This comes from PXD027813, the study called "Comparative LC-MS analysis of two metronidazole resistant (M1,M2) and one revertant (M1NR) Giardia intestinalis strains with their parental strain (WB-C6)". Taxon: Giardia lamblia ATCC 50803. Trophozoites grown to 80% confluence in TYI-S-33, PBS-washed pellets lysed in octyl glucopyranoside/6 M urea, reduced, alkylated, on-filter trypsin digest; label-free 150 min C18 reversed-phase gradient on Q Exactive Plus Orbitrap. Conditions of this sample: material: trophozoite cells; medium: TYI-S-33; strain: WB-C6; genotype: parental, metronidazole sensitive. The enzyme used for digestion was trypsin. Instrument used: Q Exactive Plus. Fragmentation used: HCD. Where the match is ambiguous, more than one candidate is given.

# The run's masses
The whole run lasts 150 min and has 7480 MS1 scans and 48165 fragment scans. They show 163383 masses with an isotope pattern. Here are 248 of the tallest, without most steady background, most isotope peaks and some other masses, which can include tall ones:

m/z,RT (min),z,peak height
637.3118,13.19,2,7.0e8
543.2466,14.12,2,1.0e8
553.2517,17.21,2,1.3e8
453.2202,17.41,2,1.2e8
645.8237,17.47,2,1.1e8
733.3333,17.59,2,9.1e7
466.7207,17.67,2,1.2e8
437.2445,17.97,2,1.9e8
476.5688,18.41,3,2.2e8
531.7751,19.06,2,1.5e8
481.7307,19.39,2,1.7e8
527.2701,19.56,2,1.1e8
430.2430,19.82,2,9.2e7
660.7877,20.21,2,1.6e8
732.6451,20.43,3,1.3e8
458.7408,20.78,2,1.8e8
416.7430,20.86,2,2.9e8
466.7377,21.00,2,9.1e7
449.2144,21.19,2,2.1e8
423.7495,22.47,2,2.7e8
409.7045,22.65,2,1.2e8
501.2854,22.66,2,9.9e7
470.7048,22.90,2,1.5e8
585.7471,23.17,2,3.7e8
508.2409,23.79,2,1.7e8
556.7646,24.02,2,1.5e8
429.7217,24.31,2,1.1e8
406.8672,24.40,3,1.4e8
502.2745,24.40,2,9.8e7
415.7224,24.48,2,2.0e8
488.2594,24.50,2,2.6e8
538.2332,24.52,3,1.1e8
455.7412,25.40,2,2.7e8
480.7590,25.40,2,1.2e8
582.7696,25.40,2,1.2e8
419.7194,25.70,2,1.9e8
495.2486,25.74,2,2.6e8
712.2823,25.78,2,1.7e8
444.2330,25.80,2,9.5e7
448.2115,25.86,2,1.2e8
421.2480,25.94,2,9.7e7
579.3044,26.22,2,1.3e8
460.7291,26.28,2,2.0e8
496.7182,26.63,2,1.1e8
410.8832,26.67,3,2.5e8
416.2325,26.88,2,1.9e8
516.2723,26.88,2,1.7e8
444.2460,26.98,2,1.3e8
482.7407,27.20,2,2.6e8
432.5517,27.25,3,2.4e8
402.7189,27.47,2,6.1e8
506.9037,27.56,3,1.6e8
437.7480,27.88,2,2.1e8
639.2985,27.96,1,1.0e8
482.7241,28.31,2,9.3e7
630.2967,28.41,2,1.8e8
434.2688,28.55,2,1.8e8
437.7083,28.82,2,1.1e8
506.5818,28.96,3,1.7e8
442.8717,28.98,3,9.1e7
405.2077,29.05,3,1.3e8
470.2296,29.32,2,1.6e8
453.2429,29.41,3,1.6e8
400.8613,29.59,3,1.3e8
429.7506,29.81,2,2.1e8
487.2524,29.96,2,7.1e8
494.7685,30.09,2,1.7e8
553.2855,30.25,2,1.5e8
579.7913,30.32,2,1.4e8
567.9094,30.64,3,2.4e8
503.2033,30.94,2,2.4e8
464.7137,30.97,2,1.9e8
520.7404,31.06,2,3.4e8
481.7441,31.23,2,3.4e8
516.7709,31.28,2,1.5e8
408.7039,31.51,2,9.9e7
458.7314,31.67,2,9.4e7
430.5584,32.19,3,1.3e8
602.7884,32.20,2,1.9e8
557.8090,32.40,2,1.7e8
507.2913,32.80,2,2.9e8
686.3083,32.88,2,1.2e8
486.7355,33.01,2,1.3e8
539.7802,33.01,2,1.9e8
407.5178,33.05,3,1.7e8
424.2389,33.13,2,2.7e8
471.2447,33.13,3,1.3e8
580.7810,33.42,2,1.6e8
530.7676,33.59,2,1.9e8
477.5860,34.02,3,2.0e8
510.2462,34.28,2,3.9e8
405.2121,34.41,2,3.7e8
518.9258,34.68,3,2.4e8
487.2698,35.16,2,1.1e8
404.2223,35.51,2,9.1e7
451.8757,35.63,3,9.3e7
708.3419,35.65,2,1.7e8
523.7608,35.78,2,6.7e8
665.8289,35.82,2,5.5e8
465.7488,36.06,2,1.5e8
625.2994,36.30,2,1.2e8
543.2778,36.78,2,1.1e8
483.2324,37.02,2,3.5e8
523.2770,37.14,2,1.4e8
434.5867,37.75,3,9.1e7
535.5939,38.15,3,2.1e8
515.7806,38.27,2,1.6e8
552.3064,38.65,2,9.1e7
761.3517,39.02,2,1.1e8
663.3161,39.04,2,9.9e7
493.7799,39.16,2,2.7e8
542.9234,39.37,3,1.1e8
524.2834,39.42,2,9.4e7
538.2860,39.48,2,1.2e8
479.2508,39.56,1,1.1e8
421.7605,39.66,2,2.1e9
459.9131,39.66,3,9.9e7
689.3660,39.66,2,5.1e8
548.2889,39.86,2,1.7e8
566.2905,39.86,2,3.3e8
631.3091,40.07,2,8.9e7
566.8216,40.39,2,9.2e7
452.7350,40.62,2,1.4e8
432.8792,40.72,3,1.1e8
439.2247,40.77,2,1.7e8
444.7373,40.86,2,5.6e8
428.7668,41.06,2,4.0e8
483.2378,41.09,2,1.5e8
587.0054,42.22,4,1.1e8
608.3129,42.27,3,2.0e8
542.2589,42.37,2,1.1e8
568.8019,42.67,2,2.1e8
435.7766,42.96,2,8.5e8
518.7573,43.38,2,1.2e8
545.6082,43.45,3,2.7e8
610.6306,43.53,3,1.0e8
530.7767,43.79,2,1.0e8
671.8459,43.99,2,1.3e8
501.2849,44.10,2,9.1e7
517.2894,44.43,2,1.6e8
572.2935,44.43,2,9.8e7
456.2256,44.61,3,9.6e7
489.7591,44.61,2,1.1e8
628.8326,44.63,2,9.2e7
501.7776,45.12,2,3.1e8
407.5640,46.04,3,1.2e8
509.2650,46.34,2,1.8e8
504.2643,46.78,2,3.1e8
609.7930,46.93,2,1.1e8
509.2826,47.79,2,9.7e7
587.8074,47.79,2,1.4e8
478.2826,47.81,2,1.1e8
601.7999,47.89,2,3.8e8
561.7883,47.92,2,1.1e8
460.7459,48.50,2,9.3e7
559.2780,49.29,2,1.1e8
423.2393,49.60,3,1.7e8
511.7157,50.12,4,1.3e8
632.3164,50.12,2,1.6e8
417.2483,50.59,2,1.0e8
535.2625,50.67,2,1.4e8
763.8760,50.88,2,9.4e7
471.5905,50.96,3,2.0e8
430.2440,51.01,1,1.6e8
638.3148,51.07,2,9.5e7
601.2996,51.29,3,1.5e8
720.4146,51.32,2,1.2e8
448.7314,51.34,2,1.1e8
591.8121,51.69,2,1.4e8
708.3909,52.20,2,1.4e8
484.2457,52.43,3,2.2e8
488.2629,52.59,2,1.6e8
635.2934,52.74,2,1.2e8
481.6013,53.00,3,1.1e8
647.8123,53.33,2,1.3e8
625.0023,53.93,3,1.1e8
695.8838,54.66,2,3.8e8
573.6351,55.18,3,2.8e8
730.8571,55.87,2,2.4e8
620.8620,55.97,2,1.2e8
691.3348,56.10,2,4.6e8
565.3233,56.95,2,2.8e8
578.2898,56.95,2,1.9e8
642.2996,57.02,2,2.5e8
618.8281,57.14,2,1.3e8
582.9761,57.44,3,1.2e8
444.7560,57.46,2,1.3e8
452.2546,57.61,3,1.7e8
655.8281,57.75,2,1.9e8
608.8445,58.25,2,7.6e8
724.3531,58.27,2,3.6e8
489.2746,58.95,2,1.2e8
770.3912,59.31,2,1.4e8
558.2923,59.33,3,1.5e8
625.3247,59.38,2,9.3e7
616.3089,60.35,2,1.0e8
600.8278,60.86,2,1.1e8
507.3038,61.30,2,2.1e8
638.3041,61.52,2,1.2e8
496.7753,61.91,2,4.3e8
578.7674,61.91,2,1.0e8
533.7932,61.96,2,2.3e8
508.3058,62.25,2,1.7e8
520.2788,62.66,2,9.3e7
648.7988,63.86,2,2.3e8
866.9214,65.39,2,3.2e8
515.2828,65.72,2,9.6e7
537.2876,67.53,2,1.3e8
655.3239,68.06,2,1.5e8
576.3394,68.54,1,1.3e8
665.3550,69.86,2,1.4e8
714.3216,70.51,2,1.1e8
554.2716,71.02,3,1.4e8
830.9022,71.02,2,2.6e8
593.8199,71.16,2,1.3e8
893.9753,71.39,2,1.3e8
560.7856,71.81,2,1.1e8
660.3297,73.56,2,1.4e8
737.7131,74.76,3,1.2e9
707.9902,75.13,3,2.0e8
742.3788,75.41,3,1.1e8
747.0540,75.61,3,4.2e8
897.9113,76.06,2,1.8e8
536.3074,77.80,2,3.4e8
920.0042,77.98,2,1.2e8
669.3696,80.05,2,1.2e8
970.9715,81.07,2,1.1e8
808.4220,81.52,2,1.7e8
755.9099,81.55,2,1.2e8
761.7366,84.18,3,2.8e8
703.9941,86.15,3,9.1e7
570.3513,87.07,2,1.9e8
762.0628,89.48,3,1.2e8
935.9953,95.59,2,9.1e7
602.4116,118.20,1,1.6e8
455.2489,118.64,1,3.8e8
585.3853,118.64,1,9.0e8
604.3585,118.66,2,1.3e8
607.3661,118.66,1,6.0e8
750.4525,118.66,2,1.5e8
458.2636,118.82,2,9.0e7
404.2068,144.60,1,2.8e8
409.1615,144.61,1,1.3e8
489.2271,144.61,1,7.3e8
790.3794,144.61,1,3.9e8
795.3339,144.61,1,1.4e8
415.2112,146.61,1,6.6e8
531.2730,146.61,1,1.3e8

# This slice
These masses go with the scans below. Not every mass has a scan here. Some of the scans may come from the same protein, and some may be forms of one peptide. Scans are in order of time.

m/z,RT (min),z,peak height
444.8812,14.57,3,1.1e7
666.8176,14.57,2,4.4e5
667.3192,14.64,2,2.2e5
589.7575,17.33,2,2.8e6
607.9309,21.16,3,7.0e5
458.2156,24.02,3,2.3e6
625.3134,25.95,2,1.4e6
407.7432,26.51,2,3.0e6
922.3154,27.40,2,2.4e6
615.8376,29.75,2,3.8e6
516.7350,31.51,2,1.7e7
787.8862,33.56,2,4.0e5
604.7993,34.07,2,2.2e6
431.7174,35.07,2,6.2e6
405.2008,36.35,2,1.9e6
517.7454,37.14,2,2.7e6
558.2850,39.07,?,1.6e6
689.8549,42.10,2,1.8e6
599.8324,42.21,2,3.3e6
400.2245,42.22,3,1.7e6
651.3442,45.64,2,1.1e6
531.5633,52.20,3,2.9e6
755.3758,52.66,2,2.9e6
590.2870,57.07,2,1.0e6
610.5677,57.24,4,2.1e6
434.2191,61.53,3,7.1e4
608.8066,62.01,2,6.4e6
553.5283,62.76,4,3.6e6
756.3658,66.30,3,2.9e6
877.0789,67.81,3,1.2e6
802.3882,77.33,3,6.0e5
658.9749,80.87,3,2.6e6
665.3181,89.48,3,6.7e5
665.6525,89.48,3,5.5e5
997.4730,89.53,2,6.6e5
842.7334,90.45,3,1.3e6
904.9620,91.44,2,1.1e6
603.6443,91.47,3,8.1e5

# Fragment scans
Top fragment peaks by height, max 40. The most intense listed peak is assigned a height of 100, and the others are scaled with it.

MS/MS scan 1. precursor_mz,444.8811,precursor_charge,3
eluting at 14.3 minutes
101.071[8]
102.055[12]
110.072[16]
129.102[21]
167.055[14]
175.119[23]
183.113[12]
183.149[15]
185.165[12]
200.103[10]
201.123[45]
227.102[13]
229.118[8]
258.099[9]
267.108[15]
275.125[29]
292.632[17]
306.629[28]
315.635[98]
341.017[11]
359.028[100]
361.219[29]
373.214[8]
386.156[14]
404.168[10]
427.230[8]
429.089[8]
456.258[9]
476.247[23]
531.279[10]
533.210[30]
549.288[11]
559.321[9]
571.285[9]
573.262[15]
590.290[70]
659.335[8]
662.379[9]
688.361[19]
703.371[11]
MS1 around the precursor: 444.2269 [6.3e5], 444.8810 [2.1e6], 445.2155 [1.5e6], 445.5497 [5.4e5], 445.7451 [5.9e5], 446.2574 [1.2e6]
Interpretation: HHEEPLNDSVR - firm
Assigned peaks: 175.12 -> y1; 361.22 -> y3; 476.25 -> y4; 590.29 -> y5; 703.37 -> y6; 275.13 -> b2; 404.17 -> b3; 533.21 -> b4; 267.11 -> b4²⁺; 315.64 -> b5²⁺; 573.26 -> y5-NH3; 386.16 -> b3-H2O; 306.63 -> b5-H2O²⁺; 227.10 -> internal EP; 102.06 -> immonium E; 110.07 -> immonium H

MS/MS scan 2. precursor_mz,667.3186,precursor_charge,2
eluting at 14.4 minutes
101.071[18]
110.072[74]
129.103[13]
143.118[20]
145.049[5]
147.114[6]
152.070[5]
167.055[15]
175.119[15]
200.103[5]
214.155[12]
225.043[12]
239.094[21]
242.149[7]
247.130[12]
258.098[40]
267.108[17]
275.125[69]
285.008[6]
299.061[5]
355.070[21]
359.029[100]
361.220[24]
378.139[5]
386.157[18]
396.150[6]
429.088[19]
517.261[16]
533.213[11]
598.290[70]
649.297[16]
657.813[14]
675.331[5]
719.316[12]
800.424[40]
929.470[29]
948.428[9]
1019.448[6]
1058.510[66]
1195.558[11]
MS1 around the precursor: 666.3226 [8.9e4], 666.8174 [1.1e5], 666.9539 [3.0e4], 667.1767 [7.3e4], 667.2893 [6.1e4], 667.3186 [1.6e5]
Interpretation: HHEEPLNDSVR selected as M+1 - firm
Assigned peaks: 175.12 -> y1; 361.22 -> y3; 800.42 -> y7; 929.47 -> y8; 1058.51 -> y9; 1195.56 -> y10; 598.29 -> y10²⁺; 275.13 -> b2; 533.21 -> b4; 386.16 -> b3-H2O; 247.13 -> a2; 657.81 -> parent-H2O²⁺; 267.11 -> internal HE; 378.14 -> internal HEE-H2O; 396.15 -> internal HEE; 110.07 -> immonium H

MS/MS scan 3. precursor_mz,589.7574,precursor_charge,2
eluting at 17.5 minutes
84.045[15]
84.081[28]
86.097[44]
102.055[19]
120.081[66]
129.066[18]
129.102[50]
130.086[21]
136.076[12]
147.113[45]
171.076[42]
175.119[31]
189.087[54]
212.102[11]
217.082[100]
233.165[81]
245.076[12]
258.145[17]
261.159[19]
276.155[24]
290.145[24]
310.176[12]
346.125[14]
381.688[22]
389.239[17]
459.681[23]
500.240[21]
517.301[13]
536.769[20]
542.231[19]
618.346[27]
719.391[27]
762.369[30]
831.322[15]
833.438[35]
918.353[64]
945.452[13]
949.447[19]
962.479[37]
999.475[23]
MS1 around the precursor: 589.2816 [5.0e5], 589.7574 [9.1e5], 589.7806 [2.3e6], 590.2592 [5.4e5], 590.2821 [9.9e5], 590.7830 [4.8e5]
Interpretation: FLSSSDHDDR - firm
Assigned peaks: 175.12 -> y1; 290.15 -> y2; 542.23 -> y4; 831.32 -> y7; 918.35 -> y8; 459.68 -> y8²⁺; 261.16 -> b2; 233.17 -> a2; 86.10 -> immonium L/I; 120.08 -> immonium F
Probable co-eluting peptide: TDENTTQIEK (2+), giving 147.11 -> y1; 217.08 -> b2; 276.16 -> y2; 346.13 -> b3; 389.24 -> y3; 517.30 -> y4; 618.35 -> y5; 719.39 -> y6; 833.44 -> y7; 962.48 -> y8

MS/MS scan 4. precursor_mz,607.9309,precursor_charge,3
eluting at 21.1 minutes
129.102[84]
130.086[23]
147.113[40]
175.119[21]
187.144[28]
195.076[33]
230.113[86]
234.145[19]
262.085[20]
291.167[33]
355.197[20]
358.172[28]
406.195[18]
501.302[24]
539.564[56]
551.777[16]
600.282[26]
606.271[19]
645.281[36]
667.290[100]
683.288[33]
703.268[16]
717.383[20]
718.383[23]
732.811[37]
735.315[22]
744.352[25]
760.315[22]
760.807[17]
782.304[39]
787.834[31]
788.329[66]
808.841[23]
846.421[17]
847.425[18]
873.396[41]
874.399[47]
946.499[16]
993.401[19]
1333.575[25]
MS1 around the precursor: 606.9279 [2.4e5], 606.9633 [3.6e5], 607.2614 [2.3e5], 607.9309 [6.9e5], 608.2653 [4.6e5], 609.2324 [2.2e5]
Interpretation: TQQMPDKEEEAEDGSK - firm
Assigned peaks: 147.11 -> y1; 234.15 -> y2; 291.17 -> y3; 406.20 -> y4; 606.27 -> y6; 735.32 -> y7; 993.40 -> y9; 1333.58 -> y12; 667.29 -> y12²⁺; 732.81 -> y13²⁺; 230.11 -> b2; 358.17 -> b3; 129.10 -> y1-H2O; 130.09 -> y1-NH3; 787.83 -> y14-H2O²⁺; 788.33 -> y14-NH3²⁺; 683.29 -> b6-H2O
Probable co-eluting peptide: TREEEVEVESEPEKK (3+), giving 501.30 -> y4; 645.28 -> b5; 744.35 -> b6; 846.42 -> y7; 873.40 -> b7

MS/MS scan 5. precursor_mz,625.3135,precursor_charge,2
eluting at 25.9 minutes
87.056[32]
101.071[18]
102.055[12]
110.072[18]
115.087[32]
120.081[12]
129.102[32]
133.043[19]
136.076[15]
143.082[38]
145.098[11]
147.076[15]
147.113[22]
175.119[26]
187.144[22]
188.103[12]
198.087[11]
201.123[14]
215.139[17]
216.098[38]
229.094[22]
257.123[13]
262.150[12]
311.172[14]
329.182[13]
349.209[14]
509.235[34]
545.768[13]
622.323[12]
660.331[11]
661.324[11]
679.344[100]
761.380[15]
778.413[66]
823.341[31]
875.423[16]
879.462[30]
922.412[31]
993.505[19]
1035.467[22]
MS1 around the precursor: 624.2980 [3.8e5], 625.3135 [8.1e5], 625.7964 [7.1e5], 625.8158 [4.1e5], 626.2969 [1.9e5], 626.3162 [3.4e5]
Interpretation: AANNTVGLC[Carbamidomethyl]TTK - firm
Assigned peaks: 147.11 -> y1; 349.21 -> y3; 509.24 -> y4; 622.32 -> y5; 679.34 -> y6; 778.41 -> y7; 879.46 -> y8; 993.51 -> y9; 143.08 -> b2; 257.12 -> b3; 129.10 -> y1-H2O; 761.38 -> y7-NH3; 545.77 -> y10-NH3²⁺; 115.09 -> a2; 188.10 -> internal NT-CO; 198.09 -> internal NT-H2O; 201.12 -> internal TV; 216.10 -> internal NT; 229.09 -> internal NN; 87.06 -> immonium N; 133.04 -> immonium C(cam)

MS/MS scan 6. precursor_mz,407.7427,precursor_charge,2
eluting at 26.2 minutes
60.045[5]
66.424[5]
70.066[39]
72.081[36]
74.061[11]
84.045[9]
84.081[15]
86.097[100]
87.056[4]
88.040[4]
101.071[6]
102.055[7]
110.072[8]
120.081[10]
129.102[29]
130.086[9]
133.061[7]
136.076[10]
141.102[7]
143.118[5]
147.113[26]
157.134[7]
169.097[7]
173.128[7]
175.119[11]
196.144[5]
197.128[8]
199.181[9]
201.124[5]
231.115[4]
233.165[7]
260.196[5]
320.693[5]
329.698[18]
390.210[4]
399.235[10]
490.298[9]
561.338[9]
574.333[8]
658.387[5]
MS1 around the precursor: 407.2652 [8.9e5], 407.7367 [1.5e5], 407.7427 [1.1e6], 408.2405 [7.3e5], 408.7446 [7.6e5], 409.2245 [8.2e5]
Interpretation: GVPATTLR - firm
Assigned peaks: 175.12 -> y1; 490.30 -> y4; 561.34 -> y5; 658.39 -> y6; 329.70 -> y6²⁺; 320.69 -> y6-H2O²⁺; 129.10 -> a2; 141.10 -> internal PA-CO; 169.10 -> internal PA; 197.13 -> internal VP; 70.07 -> immonium P; 72.08 -> immonium V; 74.06 -> immonium T; 86.10 -> immonium L/I

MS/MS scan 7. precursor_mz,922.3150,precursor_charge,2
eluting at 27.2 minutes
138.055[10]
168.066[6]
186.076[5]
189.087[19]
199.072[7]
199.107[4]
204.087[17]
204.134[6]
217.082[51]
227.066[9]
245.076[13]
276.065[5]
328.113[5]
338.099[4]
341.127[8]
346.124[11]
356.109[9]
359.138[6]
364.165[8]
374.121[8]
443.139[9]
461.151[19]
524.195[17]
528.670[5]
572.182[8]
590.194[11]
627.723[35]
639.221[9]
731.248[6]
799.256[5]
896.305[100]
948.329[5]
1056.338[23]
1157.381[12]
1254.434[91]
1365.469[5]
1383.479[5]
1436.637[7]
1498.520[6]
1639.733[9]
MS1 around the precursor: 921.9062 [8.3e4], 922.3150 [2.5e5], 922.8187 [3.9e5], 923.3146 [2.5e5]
Interpretation: SEEDEPTC[Carbamidomethyl]PC[Carbamidomethyl]DC[Carbamidomethyl]C[Carbamidomethyl]GK - firm
Assigned peaks: 204.13 -> y2; 364.17 -> y3; 524.20 -> y4; 639.22 -> y5; 799.26 -> y6; 896.31 -> y7; 1056.34 -> y8; 528.67 -> y8²⁺; 1157.38 -> y9; 1254.43 -> y10; 627.72 -> y10²⁺; 1383.48 -> y11; 217.08 -> b2; 346.12 -> b3; 461.15 -> b4; 590.19 -> b5; 948.33 -> b8; 1365.47 -> y11-H2O; 199.07 -> b2-H2O; 328.11 -> b3-H2O; 443.14 -> b4-H2O; 572.18 -> b5-H2O; 189.09 -> a2; 199.11 -> internal PT; 227.07 -> internal ED-H2O; 245.08 -> internal ED; 276.07 -> internal C[Carbamidomethyl]D; 341.13 -> internal PTC[Carbamidomethyl]-H2O; 356.11 -> internal EED-H2O; 359.14 -> internal PTC[Carbamidomethyl]; 374.12 -> internal EED; 731.25 -> internal PTC[Carbamidomethyl]PC[Carbamidomethyl]D

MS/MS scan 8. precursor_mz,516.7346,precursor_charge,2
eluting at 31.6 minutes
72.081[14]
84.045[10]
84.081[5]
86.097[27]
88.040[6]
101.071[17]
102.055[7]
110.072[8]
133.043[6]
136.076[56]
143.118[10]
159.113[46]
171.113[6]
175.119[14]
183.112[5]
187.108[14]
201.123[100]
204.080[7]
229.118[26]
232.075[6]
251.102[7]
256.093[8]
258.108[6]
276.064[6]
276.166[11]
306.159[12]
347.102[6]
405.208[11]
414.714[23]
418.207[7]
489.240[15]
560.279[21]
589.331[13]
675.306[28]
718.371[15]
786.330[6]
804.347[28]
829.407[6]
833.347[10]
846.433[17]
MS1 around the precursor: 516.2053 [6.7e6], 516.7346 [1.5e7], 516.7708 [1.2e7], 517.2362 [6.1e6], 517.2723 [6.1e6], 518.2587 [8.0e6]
Interpretation: DLEDAANER - firm
Assigned peaks: 175.12 -> y1; 418.21 -> y3; 489.24 -> y4; 560.28 -> y5; 675.31 -> y6; 804.35 -> y7; 229.12 -> b2; 786.33 -> y7-H2O; 88.04 -> a1; 201.12 -> a2; 258.11 -> internal DAA; 84.05 -> immonium E-H2O; 86.10 -> immonium L/I; 102.06 -> immonium E
Probable co-eluting peptide: SVQEAIETR (2+), giving 187.11 -> b2; 276.17 -> y2; 405.21 -> y3; 589.33 -> y5; 718.37 -> y6; 846.43 -> y7

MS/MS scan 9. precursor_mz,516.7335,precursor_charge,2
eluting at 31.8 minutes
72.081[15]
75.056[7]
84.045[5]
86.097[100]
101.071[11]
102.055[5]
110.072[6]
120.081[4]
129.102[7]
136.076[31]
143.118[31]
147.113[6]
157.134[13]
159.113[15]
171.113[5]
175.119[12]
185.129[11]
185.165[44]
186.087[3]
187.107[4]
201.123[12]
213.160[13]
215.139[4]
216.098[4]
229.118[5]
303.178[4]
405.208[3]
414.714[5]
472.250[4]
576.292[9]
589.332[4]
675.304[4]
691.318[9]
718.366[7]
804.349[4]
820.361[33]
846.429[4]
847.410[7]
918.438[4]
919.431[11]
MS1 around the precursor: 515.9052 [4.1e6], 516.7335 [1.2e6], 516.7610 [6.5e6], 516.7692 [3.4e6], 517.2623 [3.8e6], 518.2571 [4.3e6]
The same precursor as scan 8 and at about the same time. Shared peaks include that scan's b2, y1, y6 and y7.
Interpretation: DLEDAANER - good
Assigned peaks: 175.12 -> y1; 675.30 -> y6; 804.35 -> y7; 229.12 -> b2; 201.12 -> a2; 84.05 -> immonium E-H2O; 86.10 -> immonium L/I; 102.06 -> immonium E

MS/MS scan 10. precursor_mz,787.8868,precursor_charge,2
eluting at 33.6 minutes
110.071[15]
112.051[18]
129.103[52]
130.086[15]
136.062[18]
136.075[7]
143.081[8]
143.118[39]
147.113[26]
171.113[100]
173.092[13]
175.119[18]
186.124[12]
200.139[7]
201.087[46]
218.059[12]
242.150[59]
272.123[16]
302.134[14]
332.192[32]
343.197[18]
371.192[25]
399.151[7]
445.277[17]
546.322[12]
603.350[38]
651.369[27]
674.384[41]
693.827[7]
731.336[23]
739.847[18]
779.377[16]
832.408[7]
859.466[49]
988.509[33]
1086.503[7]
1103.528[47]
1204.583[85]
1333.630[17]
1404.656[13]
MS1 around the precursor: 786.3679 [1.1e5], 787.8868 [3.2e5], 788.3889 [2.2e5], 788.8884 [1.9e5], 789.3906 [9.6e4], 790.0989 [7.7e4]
Interpretation: VAAETDEANAGTLGQK - firm
Assigned peaks: 147.11 -> y1; 332.19 -> y3; 445.28 -> y4; 546.32 -> y5; 603.35 -> y6; 674.38 -> y7; 859.47 -> y9; 988.51 -> y10; 1103.53 -> y11; 1204.58 -> y12; 1333.63 -> y13; 1404.66 -> y14; 171.11 -> b2; 242.15 -> b3; 371.19 -> b4; 129.10 -> y1-H2O; 130.09 -> y1-NH3; 1086.50 -> y11-NH3; 693.83 -> y14-H2O²⁺; 143.12 -> a2; 343.20 -> a4; 779.38 -> parent-NH3²⁺; 143.08 -> internal AA; 173.09 -> internal AE-CO; 201.09 -> internal AE; 272.12 -> internal AAE; 302.13 -> internal AET

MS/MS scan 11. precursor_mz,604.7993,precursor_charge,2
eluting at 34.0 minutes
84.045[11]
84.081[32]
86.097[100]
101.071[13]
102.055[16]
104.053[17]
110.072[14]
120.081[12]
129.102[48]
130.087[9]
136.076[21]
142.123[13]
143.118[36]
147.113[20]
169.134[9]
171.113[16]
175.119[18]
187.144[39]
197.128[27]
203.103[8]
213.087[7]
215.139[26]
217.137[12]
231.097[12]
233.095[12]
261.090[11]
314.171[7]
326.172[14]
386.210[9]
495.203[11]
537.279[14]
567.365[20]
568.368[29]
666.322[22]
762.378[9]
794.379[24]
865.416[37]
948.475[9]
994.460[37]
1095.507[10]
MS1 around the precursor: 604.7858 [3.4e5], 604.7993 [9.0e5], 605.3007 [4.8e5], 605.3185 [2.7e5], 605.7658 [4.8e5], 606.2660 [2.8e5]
Interpretation: LTEAQENTFR - firm
Assigned peaks: 175.12 -> y1; 537.28 -> y4; 666.32 -> y5; 794.38 -> y6; 865.42 -> y7; 994.46 -> y8; 1095.51 -> y9; 215.14 -> b2; 197.13 -> b2-H2O; 326.17 -> b3-H2O; 187.14 -> a2; 203.10 -> internal TE-CO; 213.09 -> internal TE-H2O; 231.10 -> internal TE; 84.05 -> immonium E-H2O; 86.10 -> immonium L/I; 101.07 -> immonium Q; 102.06 -> immonium E; 120.08 -> immonium F

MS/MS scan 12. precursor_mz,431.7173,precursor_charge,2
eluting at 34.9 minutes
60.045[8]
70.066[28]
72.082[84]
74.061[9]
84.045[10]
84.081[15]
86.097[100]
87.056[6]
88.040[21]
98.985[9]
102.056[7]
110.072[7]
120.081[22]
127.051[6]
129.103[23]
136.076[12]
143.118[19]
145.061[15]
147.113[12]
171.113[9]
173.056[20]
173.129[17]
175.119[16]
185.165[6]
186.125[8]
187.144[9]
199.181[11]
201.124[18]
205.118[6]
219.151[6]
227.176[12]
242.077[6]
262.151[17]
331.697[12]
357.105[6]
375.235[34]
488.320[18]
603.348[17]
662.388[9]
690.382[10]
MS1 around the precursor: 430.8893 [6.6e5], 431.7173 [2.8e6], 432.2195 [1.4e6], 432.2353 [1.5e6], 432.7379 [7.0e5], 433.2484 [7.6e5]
Interpretation: DGSDILSR - firm
Assigned peaks: 175.12 -> y1; 262.15 -> y2; 375.24 -> y3; 488.32 -> y4; 603.35 -> y5; 690.38 -> y6; 173.06 -> b2; 242.08 -> b3-H2O; 357.11 -> b4-H2O; 88.04 -> a1; 145.06 -> a2; 173.13 -> internal LS-CO; 199.18 -> internal IL-CO; 201.12 -> internal LS; 227.18 -> internal IL; 60.05 -> immonium S; 86.10 -> immonium L/I

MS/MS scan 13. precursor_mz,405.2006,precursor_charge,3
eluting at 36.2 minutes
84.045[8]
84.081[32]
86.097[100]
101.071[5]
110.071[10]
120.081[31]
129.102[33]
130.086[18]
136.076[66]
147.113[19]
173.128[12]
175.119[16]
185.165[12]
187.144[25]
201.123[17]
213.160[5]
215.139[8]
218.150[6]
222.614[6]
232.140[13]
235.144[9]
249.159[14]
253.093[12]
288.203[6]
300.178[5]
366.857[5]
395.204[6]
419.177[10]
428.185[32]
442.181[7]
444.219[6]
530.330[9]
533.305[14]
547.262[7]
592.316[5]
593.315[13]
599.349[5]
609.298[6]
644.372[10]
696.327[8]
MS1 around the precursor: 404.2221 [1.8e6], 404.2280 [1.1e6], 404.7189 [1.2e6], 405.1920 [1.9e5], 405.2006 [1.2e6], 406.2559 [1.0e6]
Interpretation: no confident match

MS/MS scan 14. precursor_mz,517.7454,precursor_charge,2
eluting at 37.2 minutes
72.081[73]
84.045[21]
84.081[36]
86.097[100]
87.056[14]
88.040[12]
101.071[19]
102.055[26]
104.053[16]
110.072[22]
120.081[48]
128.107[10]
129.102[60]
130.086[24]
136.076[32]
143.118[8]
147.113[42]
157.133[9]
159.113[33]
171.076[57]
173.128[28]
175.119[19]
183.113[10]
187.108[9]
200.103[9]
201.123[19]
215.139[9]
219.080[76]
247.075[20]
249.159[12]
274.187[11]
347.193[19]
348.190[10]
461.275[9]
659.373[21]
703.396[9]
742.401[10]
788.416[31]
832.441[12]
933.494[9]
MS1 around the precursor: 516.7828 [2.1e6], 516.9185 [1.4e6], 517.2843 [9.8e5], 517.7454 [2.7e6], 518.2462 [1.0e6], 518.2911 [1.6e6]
Interpretation: DMEAQIAEK - firm
Assigned peaks: 147.11 -> y1; 347.19 -> y3; 659.37 -> y6; 788.42 -> y7; 247.08 -> b2; 129.10 -> y1-H2O; 130.09 -> y1-NH3; 88.04 -> a1; 219.08 -> a2; 84.05 -> immonium E-H2O; 84.08 -> immonium K-NH3; 86.10 -> immonium L/I; 101.07 -> immonium Q; 102.06 -> immonium E; 104.05 -> immonium M

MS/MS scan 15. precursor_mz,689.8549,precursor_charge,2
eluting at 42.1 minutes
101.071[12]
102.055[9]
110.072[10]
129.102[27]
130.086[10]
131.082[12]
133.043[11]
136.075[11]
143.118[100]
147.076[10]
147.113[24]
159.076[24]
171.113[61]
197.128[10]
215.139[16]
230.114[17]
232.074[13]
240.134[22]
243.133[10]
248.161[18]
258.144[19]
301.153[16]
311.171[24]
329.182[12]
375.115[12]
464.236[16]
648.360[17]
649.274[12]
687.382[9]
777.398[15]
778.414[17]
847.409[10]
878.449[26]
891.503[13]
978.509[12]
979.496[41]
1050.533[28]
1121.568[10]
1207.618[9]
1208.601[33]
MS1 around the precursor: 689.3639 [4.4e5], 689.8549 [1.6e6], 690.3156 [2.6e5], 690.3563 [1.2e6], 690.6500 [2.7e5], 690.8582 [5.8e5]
Interpretation: DGSDILSRPGYAK - fair
Assigned peaks: 147.11 -> y1; 778.41 -> y7; 891.50 -> y8; 375.12 -> b4; 129.10 -> y1-H2O; 130.09 -> y1-NH3; 136.08 -> immonium Y

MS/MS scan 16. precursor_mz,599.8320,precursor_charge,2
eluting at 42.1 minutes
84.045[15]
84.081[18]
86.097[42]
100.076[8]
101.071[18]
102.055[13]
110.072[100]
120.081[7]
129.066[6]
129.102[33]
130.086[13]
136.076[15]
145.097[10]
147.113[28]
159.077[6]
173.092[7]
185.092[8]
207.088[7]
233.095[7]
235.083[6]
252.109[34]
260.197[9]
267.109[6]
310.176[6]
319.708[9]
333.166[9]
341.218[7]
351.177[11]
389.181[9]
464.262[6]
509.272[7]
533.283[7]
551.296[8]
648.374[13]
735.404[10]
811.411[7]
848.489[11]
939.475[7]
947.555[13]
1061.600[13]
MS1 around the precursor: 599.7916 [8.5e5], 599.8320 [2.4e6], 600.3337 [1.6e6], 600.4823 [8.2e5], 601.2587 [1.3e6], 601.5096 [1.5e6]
Interpretation: HNVLSPYQIK - firm
Assigned peaks: 147.11 -> y1; 260.20 -> y2; 648.37 -> y5; 735.40 -> y6; 848.49 -> y7; 947.56 -> y8; 1061.60 -> y9; 252.11 -> b2; 351.18 -> b3; 464.26 -> b4; 551.30 -> b5; 811.41 -> b7; 939.48 -> b8; 129.10 -> y1-H2O; 130.09 -> y1-NH3; 235.08 -> b2-NH3; 333.17 -> b3-H2O; 533.28 -> b5-H2O; 185.09 -> internal SP; 389.18 -> internal PYQ; 84.05 -> immonium Q-NH3; 84.08 -> immonium K-NH3; 86.10 -> immonium L/I; 101.07 -> immonium Q; 110.07 -> immonium H; 136.08 -> immonium Y

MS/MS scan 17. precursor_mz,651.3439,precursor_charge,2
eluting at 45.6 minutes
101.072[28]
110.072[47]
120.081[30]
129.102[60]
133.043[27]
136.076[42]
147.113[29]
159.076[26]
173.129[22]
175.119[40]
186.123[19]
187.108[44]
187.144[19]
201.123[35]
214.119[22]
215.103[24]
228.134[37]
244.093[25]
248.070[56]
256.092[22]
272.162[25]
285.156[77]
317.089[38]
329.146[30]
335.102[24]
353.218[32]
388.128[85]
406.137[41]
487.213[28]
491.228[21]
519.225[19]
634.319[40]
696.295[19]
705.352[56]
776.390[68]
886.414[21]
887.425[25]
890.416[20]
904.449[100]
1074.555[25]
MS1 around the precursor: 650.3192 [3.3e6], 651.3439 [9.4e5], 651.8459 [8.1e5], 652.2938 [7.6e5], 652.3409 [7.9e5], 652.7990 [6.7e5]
Interpretation: LNGIQAAAETASR - firm
Assigned peaks: 175.12 -> y1; 634.32 -> y6; 705.35 -> y7; 776.39 -> y8; 904.45 -> y9; 1074.56 -> y11; 228.13 -> b2; 285.16 -> b3; 887.43 -> y9-NH3; 214.12 -> internal AAA; 101.07 -> immonium Q

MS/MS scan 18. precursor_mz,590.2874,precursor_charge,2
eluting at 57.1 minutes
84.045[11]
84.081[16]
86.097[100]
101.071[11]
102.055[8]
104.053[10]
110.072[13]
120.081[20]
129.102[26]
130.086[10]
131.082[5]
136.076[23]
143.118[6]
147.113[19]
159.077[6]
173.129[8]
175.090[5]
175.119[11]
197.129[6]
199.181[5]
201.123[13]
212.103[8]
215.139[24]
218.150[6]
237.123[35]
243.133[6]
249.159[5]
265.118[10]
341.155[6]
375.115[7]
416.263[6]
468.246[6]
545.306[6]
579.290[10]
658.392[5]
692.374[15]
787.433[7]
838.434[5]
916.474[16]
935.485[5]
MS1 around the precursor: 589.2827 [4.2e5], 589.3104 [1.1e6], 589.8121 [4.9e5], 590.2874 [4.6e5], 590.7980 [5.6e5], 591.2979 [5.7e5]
Interpretation: DGSDILSRPGY - tentative
Assigned peaks: 579.29 -> y5; 692.37 -> y6; 375.12 -> b4; 787.43 -> y7-H2O; 86.10 -> immonium L/I; 136.08 -> immonium Y

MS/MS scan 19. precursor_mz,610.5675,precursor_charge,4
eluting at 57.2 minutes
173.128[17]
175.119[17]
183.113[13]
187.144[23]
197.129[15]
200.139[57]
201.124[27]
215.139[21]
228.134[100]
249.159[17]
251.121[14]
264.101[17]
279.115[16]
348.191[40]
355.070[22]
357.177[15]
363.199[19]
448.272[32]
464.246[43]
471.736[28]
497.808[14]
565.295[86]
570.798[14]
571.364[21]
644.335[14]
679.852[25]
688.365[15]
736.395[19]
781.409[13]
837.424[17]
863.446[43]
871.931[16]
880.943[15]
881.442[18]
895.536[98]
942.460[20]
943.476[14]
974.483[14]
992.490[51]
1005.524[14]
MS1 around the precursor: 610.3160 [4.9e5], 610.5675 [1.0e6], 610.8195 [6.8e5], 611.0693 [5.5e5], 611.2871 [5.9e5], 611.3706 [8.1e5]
Interpretation: VKHPQDLNHAFALSDSLTTTSR selected as M+1 - good
Assigned peaks: 175.12 -> y1; 363.20 -> y3; 464.25 -> y4; 565.30 -> y5; 570.80 -> b10²⁺; 644.34 -> b11²⁺; 679.85 -> b12²⁺; 736.40 -> b13²⁺; 837.42 -> b15²⁺; 880.94 -> b16²⁺; 871.93 -> b16-H2O²⁺; 357.18 -> internal QDL; 881.44 -> b16²⁺ M+1

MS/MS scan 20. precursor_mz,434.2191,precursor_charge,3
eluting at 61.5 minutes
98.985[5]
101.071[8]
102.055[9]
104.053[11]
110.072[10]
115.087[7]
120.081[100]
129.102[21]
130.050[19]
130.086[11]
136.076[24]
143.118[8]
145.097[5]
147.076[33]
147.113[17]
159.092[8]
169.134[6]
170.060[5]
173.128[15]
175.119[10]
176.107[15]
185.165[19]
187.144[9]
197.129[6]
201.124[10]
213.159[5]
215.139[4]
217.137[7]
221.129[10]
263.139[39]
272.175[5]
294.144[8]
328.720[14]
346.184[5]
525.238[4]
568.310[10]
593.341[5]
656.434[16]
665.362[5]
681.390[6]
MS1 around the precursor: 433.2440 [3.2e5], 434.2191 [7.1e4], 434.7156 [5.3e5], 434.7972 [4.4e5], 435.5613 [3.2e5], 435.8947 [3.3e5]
Interpretation: no confident match

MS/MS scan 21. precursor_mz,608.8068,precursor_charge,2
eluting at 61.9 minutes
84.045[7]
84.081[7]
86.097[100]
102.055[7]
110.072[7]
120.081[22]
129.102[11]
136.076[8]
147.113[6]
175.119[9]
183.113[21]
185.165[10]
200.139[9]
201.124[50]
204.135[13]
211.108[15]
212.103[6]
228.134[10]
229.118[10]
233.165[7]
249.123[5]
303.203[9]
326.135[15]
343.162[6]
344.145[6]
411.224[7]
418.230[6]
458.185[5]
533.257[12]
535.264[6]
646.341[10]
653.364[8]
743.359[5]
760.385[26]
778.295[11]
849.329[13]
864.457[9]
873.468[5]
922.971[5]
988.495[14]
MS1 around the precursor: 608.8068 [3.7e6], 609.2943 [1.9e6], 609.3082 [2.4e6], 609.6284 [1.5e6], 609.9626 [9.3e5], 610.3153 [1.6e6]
Interpretation: EVDINIDDVGK - firm
Assigned peaks: 147.11 -> y1; 204.14 -> y2; 303.20 -> y3; 418.23 -> y4; 533.26 -> y5; 646.34 -> y6; 760.39 -> y7; 873.47 -> y8; 988.50 -> y9; 229.12 -> b2; 344.15 -> b3; 129.10 -> y1-H2O; 743.36 -> y7-NH3; 211.11 -> b2-H2O; 326.14 -> b3-H2O; 102.06 -> a1; 201.12 -> a2; 200.14 -> internal IN-CO; 228.13 -> internal IN; 343.16 -> internal DIN; 458.19 -> internal NIDD; 84.05 -> immonium E-H2O; 84.08 -> immonium K-NH3; 86.10 -> immonium L/I

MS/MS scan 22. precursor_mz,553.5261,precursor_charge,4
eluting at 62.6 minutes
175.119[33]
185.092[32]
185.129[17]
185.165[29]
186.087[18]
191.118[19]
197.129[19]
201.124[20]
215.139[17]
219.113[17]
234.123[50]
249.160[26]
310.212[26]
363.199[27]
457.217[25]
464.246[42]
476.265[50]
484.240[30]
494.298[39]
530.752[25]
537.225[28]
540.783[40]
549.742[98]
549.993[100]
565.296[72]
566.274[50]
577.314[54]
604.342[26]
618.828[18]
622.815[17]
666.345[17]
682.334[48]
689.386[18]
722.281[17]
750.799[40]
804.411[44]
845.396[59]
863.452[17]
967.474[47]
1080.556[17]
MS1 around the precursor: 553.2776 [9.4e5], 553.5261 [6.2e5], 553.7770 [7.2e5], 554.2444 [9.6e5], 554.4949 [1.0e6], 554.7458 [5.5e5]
Interpretation: HPQDLNHAFALSDSLTTTSR - good
Assigned peaks: 175.12 -> y1; 363.20 -> y3; 464.25 -> y4; 565.30 -> y5; 967.47 -> y9; 484.24 -> y9²⁺; 1080.56 -> y10; 540.78 -> y10²⁺; 457.22 -> b8²⁺; 530.75 -> b9²⁺; 566.27 -> b10²⁺; 622.82 -> b11²⁺

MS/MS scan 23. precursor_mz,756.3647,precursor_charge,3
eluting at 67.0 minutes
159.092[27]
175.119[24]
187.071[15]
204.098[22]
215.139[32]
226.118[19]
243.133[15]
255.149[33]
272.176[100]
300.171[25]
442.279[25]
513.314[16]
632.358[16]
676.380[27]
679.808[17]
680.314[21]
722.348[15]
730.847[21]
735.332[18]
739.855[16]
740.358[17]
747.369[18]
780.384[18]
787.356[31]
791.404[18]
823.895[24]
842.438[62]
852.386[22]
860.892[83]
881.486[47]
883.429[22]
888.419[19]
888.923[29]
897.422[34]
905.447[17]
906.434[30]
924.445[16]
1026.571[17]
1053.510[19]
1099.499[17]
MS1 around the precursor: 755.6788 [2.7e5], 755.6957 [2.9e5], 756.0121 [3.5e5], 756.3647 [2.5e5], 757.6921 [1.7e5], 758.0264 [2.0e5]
Interpretation: unassigned

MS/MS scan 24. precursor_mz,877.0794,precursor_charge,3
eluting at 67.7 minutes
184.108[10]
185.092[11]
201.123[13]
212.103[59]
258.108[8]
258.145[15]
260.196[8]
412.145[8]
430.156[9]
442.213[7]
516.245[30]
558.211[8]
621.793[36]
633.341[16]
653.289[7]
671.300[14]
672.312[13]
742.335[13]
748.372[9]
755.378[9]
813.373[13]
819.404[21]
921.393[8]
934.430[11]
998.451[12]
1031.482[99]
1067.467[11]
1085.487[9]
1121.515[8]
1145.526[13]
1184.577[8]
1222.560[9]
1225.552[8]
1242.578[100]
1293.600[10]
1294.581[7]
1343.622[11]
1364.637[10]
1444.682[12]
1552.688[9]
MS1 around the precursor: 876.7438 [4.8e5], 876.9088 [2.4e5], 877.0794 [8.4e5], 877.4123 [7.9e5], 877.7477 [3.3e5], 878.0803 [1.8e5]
Interpretation: GDAGEQLAANASVTTPNPDADNC[Carbamidomethyl]VLK selected as M+1 - firm
Assigned peaks: 260.20 -> y2; 633.34 -> y5; 748.37 -> y6; 819.40 -> y7; 934.43 -> y8; 1031.48 -> y9; 516.25 -> y9²⁺; 1145.53 -> y10; 1242.58 -> y11; 621.79 -> y11²⁺; 1343.62 -> y12; 672.31 -> y12²⁺; 1444.68 -> y13; 430.16 -> b5; 558.21 -> b6; 671.30 -> b7; 742.34 -> b8; 813.37 -> b9; 998.45 -> b11; 1085.49 -> b12; 1225.55 -> y11-NH3; 412.15 -> b5-H2O; 653.29 -> b7-H2O; 1067.47 -> b12-H2O; 184.11 -> internal PN-CO; 201.12 -> internal VT; 212.10 -> internal PN; 258.11 -> internal EQ; 258.15 -> internal ASV

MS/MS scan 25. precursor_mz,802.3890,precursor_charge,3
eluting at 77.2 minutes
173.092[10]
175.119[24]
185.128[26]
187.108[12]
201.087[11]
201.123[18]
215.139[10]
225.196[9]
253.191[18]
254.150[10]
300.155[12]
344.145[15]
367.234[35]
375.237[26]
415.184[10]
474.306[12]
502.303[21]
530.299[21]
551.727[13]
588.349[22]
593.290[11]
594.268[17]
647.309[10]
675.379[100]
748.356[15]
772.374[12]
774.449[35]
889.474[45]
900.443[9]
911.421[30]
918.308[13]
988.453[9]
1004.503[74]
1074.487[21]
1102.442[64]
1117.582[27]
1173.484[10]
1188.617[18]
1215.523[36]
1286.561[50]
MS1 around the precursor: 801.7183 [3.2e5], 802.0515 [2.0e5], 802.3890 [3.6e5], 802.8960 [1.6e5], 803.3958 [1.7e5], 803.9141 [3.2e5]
Interpretation: AISNADHYDDIALDDVSNVSIR selected as M+2 - firm
Assigned peaks: 175.12 -> y1; 375.24 -> y3; 474.31 -> y4; 588.35 -> y5; 675.38 -> y6; 774.45 -> y7; 889.47 -> y8; 1004.50 -> y9; 1117.58 -> y10; 1188.62 -> y11; 185.13 -> b2; 1102.44 -> b10; 551.73 -> b10²⁺; 1215.52 -> b11; 1286.56 -> b12; 254.15 -> b3-H2O; 187.11 -> internal VS; 201.12 -> internal IS; 300.16 -> internal DIA; 344.15 -> internal DDI; 415.18 -> internal DDIA

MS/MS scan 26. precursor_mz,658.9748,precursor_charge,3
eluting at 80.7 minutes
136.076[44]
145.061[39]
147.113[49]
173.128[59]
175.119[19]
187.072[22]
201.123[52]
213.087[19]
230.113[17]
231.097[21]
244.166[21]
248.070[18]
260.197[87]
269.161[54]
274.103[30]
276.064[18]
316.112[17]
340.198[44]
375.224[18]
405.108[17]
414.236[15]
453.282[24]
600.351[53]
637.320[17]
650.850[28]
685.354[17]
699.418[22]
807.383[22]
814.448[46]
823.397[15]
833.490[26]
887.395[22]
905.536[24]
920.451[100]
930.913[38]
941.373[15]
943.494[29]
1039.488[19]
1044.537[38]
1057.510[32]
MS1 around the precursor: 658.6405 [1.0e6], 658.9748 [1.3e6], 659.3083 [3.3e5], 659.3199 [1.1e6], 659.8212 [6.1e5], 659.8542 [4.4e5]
Interpretation: ISC[Carbamidomethyl]DEALQHPWFDDLK selected as M+1 - firm
Assigned peaks: 147.11 -> y1; 260.20 -> y2; 375.22 -> y3; 637.32 -> y5; 823.40 -> y6; 920.45 -> y7; 1057.51 -> y8; 685.35 -> y11²⁺; 807.38 -> y13²⁺; 887.40 -> y14²⁺; 930.91 -> y15²⁺; 201.12 -> b2; 173.13 -> a2; 248.07 -> internal SC[Carbamidomethyl]; 276.06 -> internal C[Carbamidomethyl]D; 316.11 -> internal DEA; 405.11 -> internal C[Carbamidomethyl]DE

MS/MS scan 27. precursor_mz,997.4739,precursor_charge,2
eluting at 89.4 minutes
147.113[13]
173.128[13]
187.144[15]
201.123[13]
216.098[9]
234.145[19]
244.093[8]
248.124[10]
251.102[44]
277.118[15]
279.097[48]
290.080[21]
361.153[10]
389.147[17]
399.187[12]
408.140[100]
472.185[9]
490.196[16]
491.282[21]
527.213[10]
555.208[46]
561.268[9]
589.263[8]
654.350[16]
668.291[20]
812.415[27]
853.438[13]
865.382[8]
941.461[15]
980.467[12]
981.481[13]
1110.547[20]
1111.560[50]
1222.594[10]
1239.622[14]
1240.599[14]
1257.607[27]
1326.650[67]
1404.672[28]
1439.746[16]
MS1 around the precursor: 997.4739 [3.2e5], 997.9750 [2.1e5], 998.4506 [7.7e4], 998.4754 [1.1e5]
Interpretation: DYEFISQIGEGTYGTVSK - firm
Assigned peaks: 147.11 -> y1; 234.15 -> y2; 491.28 -> y5; 654.35 -> y6; 812.42 -> y8; 941.46 -> y9; 1111.56 -> y11; 1239.62 -> y12; 1326.65 -> y13; 1439.75 -> y14; 279.10 -> b2; 408.14 -> b3; 555.21 -> b4; 668.29 -> b5; 980.47 -> y10-H2O; 1222.59 -> y12-NH3; 251.10 -> a2; 527.21 -> a4; 173.13 -> internal IS-CO; 201.12 -> internal IS; 216.10 -> internal SQ; 244.09 -> internal GEG; 277.12 -> internal EF

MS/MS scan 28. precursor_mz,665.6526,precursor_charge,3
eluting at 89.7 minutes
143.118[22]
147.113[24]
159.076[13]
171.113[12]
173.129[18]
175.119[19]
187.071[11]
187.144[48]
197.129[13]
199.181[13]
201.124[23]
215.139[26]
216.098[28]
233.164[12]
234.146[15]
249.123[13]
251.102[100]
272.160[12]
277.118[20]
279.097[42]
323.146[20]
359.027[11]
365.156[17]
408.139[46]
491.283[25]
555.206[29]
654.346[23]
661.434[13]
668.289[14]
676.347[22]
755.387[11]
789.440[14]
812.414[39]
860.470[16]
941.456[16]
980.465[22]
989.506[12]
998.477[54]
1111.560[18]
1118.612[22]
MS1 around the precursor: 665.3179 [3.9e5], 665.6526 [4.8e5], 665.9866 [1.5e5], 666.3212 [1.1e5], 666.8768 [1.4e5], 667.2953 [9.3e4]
Interpretation: DYEFISQIGEGTYGTVSK selected as M+1 - firm
Assigned peaks: 147.11 -> y1; 234.15 -> y2; 491.28 -> y5; 654.35 -> y6; 755.39 -> y7; 812.41 -> y8; 941.46 -> y9; 998.48 -> y10; 1111.56 -> y11; 279.10 -> b2; 408.14 -> b3; 555.21 -> b4; 668.29 -> b5; 980.47 -> y10-H2O; 251.10 -> a2; 143.12 -> internal IG-CO; 159.08 -> internal GT; 171.11 -> internal IG; 173.13 -> internal IS-CO; 187.07 -> internal GE; 201.12 -> internal IS; 216.10 -> internal SQ; 249.12 -> internal EF-CO; 277.12 -> internal EF

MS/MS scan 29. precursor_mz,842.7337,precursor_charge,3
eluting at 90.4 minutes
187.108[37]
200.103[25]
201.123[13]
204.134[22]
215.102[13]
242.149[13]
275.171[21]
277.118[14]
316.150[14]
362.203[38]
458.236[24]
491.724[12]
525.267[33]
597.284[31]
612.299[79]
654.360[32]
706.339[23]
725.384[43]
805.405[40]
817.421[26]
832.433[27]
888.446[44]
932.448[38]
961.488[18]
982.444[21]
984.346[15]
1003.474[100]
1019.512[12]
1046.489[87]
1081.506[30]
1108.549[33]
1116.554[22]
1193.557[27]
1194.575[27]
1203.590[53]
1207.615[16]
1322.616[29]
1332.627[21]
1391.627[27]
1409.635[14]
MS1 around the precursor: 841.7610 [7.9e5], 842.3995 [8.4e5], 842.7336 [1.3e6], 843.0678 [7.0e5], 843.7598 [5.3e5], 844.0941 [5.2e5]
Interpretation: DVSRPVYDNFESIDYLSYSAGK selected as M+1 - firm
Assigned peaks: 204.13 -> y2; 275.17 -> y3; 362.20 -> y4; 525.27 -> y5; 612.30 -> y6; 725.38 -> y7; 888.45 -> y8; 1003.47 -> y9; 1116.55 -> y10; 1203.59 -> y11; 1332.63 -> y12; 215.10 -> b2; 458.24 -> b4; 654.36 -> b6; 817.42 -> b7; 932.45 -> b8; 1046.49 -> b9; 1193.56 -> b10; 597.28 -> b10²⁺; 1409.64 -> b12; 1391.63 -> b12-H2O; 187.11 -> a2; 201.12 -> internal SI; 277.12 -> internal FE; 316.15 -> internal SID

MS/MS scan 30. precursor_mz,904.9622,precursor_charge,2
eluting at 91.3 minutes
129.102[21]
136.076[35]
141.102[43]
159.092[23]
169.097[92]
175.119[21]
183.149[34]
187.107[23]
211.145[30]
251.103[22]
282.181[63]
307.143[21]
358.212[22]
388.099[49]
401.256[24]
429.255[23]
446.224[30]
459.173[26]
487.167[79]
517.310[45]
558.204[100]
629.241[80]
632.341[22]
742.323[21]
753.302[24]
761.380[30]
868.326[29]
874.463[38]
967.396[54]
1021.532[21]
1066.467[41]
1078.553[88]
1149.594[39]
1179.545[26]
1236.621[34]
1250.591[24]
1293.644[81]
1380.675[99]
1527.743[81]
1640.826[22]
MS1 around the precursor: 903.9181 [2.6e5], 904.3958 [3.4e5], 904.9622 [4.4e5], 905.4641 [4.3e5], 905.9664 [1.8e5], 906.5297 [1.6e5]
Interpretation: APIFSGSAGFLEDSALAR - firm
Assigned peaks: 175.12 -> y1; 517.31 -> y5; 632.34 -> y6; 761.38 -> y7; 874.46 -> y8; 1021.53 -> y9; 1078.55 -> y10; 1149.59 -> y11; 1236.62 -> y12; 1293.64 -> y13; 1380.68 -> y14; 1527.74 -> y15; 1640.83 -> y16; 169.10 -> b2; 282.18 -> b3; 429.26 -> b4; 141.10 -> a2; 401.26 -> a4; 183.15 -> internal PI-CO; 211.15 -> internal PI; 358.21 -> internal PIF

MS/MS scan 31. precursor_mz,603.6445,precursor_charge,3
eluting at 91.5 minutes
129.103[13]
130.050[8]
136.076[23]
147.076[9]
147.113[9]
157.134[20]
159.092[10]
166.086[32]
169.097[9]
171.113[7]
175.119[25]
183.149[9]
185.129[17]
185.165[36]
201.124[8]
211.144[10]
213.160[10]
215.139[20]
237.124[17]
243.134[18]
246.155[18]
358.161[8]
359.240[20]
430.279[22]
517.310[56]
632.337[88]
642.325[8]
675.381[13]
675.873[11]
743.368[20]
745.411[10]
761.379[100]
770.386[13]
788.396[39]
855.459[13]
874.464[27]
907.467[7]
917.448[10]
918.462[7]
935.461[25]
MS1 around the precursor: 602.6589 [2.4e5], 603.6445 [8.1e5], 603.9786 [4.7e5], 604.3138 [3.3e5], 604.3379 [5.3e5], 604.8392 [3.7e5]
Same neutral mass as scan 30, at another charge and at about the same time. The peaks in common include that scan's b2, y1, y5, y6, y7 and y8.
Interpretation: APIFSGSAGFLEDSALAR - firm
Assigned peaks: 175.12 -> y1; 246.16 -> y2; 359.24 -> y3; 430.28 -> y4; 517.31 -> y5; 632.34 -> y6; 761.38 -> y7; 874.46 -> y8; 169.10 -> b2; 788.40 -> b9; 935.46 -> b10; 743.37 -> y7-H2O; 642.33 -> b7-H2O; 770.39 -> b9-H2O; 917.45 -> b10-H2O; 907.47 -> a10; 157.13 -> internal AL-CO; 183.15 -> internal PI-CO; 185.13 -> internal AL; 211.14 -> internal PI; 215.14 -> internal LE-CO; 243.13 -> internal LE; 358.16 -> internal LED

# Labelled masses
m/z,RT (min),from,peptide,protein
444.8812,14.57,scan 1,HHEEPLNDSVR,Uncharacterized protein (A8BST0)
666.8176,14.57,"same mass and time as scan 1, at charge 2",HHEEPLNDSVR,Uncharacterized protein (A8BST0)
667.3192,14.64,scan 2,HHEEPLNDSVR selected as M+1,Uncharacterized protein (A8BST0)
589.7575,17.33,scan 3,FLSSSDHDDR,Uncharacterized protein (A8BST0)
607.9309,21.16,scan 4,TQQMPDKEEEAEDGSK,Kinesin-3 (A8B4Z2)
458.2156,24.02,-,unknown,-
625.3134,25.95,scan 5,AANNTVGLC[Carbamidomethyl]TTK,Uncharacterized protein (A8BST0)
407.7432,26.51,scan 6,GVPATTLR,"Kinase, CMGC CDK (A8B8J3)"
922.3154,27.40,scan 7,SEEDEPTC[Carbamidomethyl]PC[Carbamidomethyl]DC[Carbamidomethyl]C[Carbamidomethyl]GK,Uncharacterized protein (A8BE31)
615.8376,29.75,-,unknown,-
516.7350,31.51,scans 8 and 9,DLEDAANER,Uncharacterized protein (A8BE31)
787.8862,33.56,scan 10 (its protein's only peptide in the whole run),VAAETDEANAGTLGQK,Chromosome segregation ATPase (A8B8X0) (rests on one peptide)
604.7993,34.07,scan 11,LTEAQENTFR,Kinesin-3 (A8B4Z2)
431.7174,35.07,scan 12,DGSDILSR,Uncharacterized protein (A8BST0)
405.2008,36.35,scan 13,unknown,-
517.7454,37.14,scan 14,DMEAQIAEK,Uncharacterized protein (A8BE31)
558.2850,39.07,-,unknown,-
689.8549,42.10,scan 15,DGSDILSRPGYAK (uncertain),"Uncharacterized protein (A8BST0), if the peptide is right"
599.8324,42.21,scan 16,HNVLSPYQIK,"Kinase, CMGC CDK (A8B8J3)"
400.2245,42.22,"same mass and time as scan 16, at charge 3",HNVLSPYQIK,"Kinase, CMGC CDK (A8B8J3)"
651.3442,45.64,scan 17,LNGIQAAAETASR,Uncharacterized protein (A8BST0)
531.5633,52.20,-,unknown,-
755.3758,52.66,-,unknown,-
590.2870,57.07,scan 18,DGSDILSRPGY (uncertain),"Uncharacterized protein (A8BST0), if the peptide is right"
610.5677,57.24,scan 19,VKHPQDLNHAFALSDSLTTTSR selected as M+1,Uncharacterized protein (A8BST0)
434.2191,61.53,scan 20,unknown,-
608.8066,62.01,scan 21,EVDINIDDVGK,"Kinase, CMGC CDK (A8B8J3)"
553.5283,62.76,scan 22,HPQDLNHAFALSDSLTTTSR,Uncharacterized protein (A8BST0)
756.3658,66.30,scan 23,unknown,-
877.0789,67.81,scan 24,GDAGEQLAANASVTTPNPDADNC[Carbamidomethyl]VLK selected as M+1,"Kinase, CMGC CDK (A8B8J3)"
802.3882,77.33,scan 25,AISNADHYDDIALDDVSNVSIR selected as M+2,Kinesin-3 (A8B4Z2)
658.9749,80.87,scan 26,ISC[Carbamidomethyl]DEALQHPWFDDLK selected as M+1,"Kinase, CMGC CDK (A8B8J3)"
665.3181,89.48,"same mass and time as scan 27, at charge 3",DYEFISQIGEGTYGTVSK,"Kinase, CMGC CDK (A8B8J3)"
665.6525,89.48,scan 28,DYEFISQIGEGTYGTVSK selected as M+1,"Kinase, CMGC CDK (A8B8J3)"
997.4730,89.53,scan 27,DYEFISQIGEGTYGTVSK,"Kinase, CMGC CDK (A8B8J3)"
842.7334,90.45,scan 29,DVSRPVYDNFESIDYLSYSAGK selected as M+1,Uncharacterized protein (A8BST0)
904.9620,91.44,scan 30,APIFSGSAGFLEDSALAR,Uncharacterized protein (A8BST0)
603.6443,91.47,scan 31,APIFSGSAGFLEDSALAR,Uncharacterized protein (A8BST0)

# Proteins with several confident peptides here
- Scans 1, 2, 3, 5, 12, 17, 19, 22, 29, 30 and 31: 9 peptides of Uncharacterized protein (GL50803_0015918, A8BST0). These scans cover residues 30-40, 47-59, 63-94, 108-147 and 194-213 of its 228 residues. Scans 15 and 18 may belong here too.
- Scans 4, 11 and 25: 3 peptides of Kinesin-3 (GL50803_006262, A8B4Z2). These scans cover residues 869-890, 927-936 and 1043-1058 of its 1073 residues.
- Scans 6, 16, 21, 24, 26, 27 and 28: 6 peptides of Kinase, CMGC CDK (GL50803_0015397, A8B8J3). These scans cover residues 9-26, 47-54, 113-122, 156-181, 298-308 and 323-338 of its 340 residues.
- Scans 7, 8, 9 and 14: 3 peptides of Uncharacterized protein (GL50803_0016648, A8BE31). These scans cover residues 693-701, 718-726 and 748-762 of its 772 residues.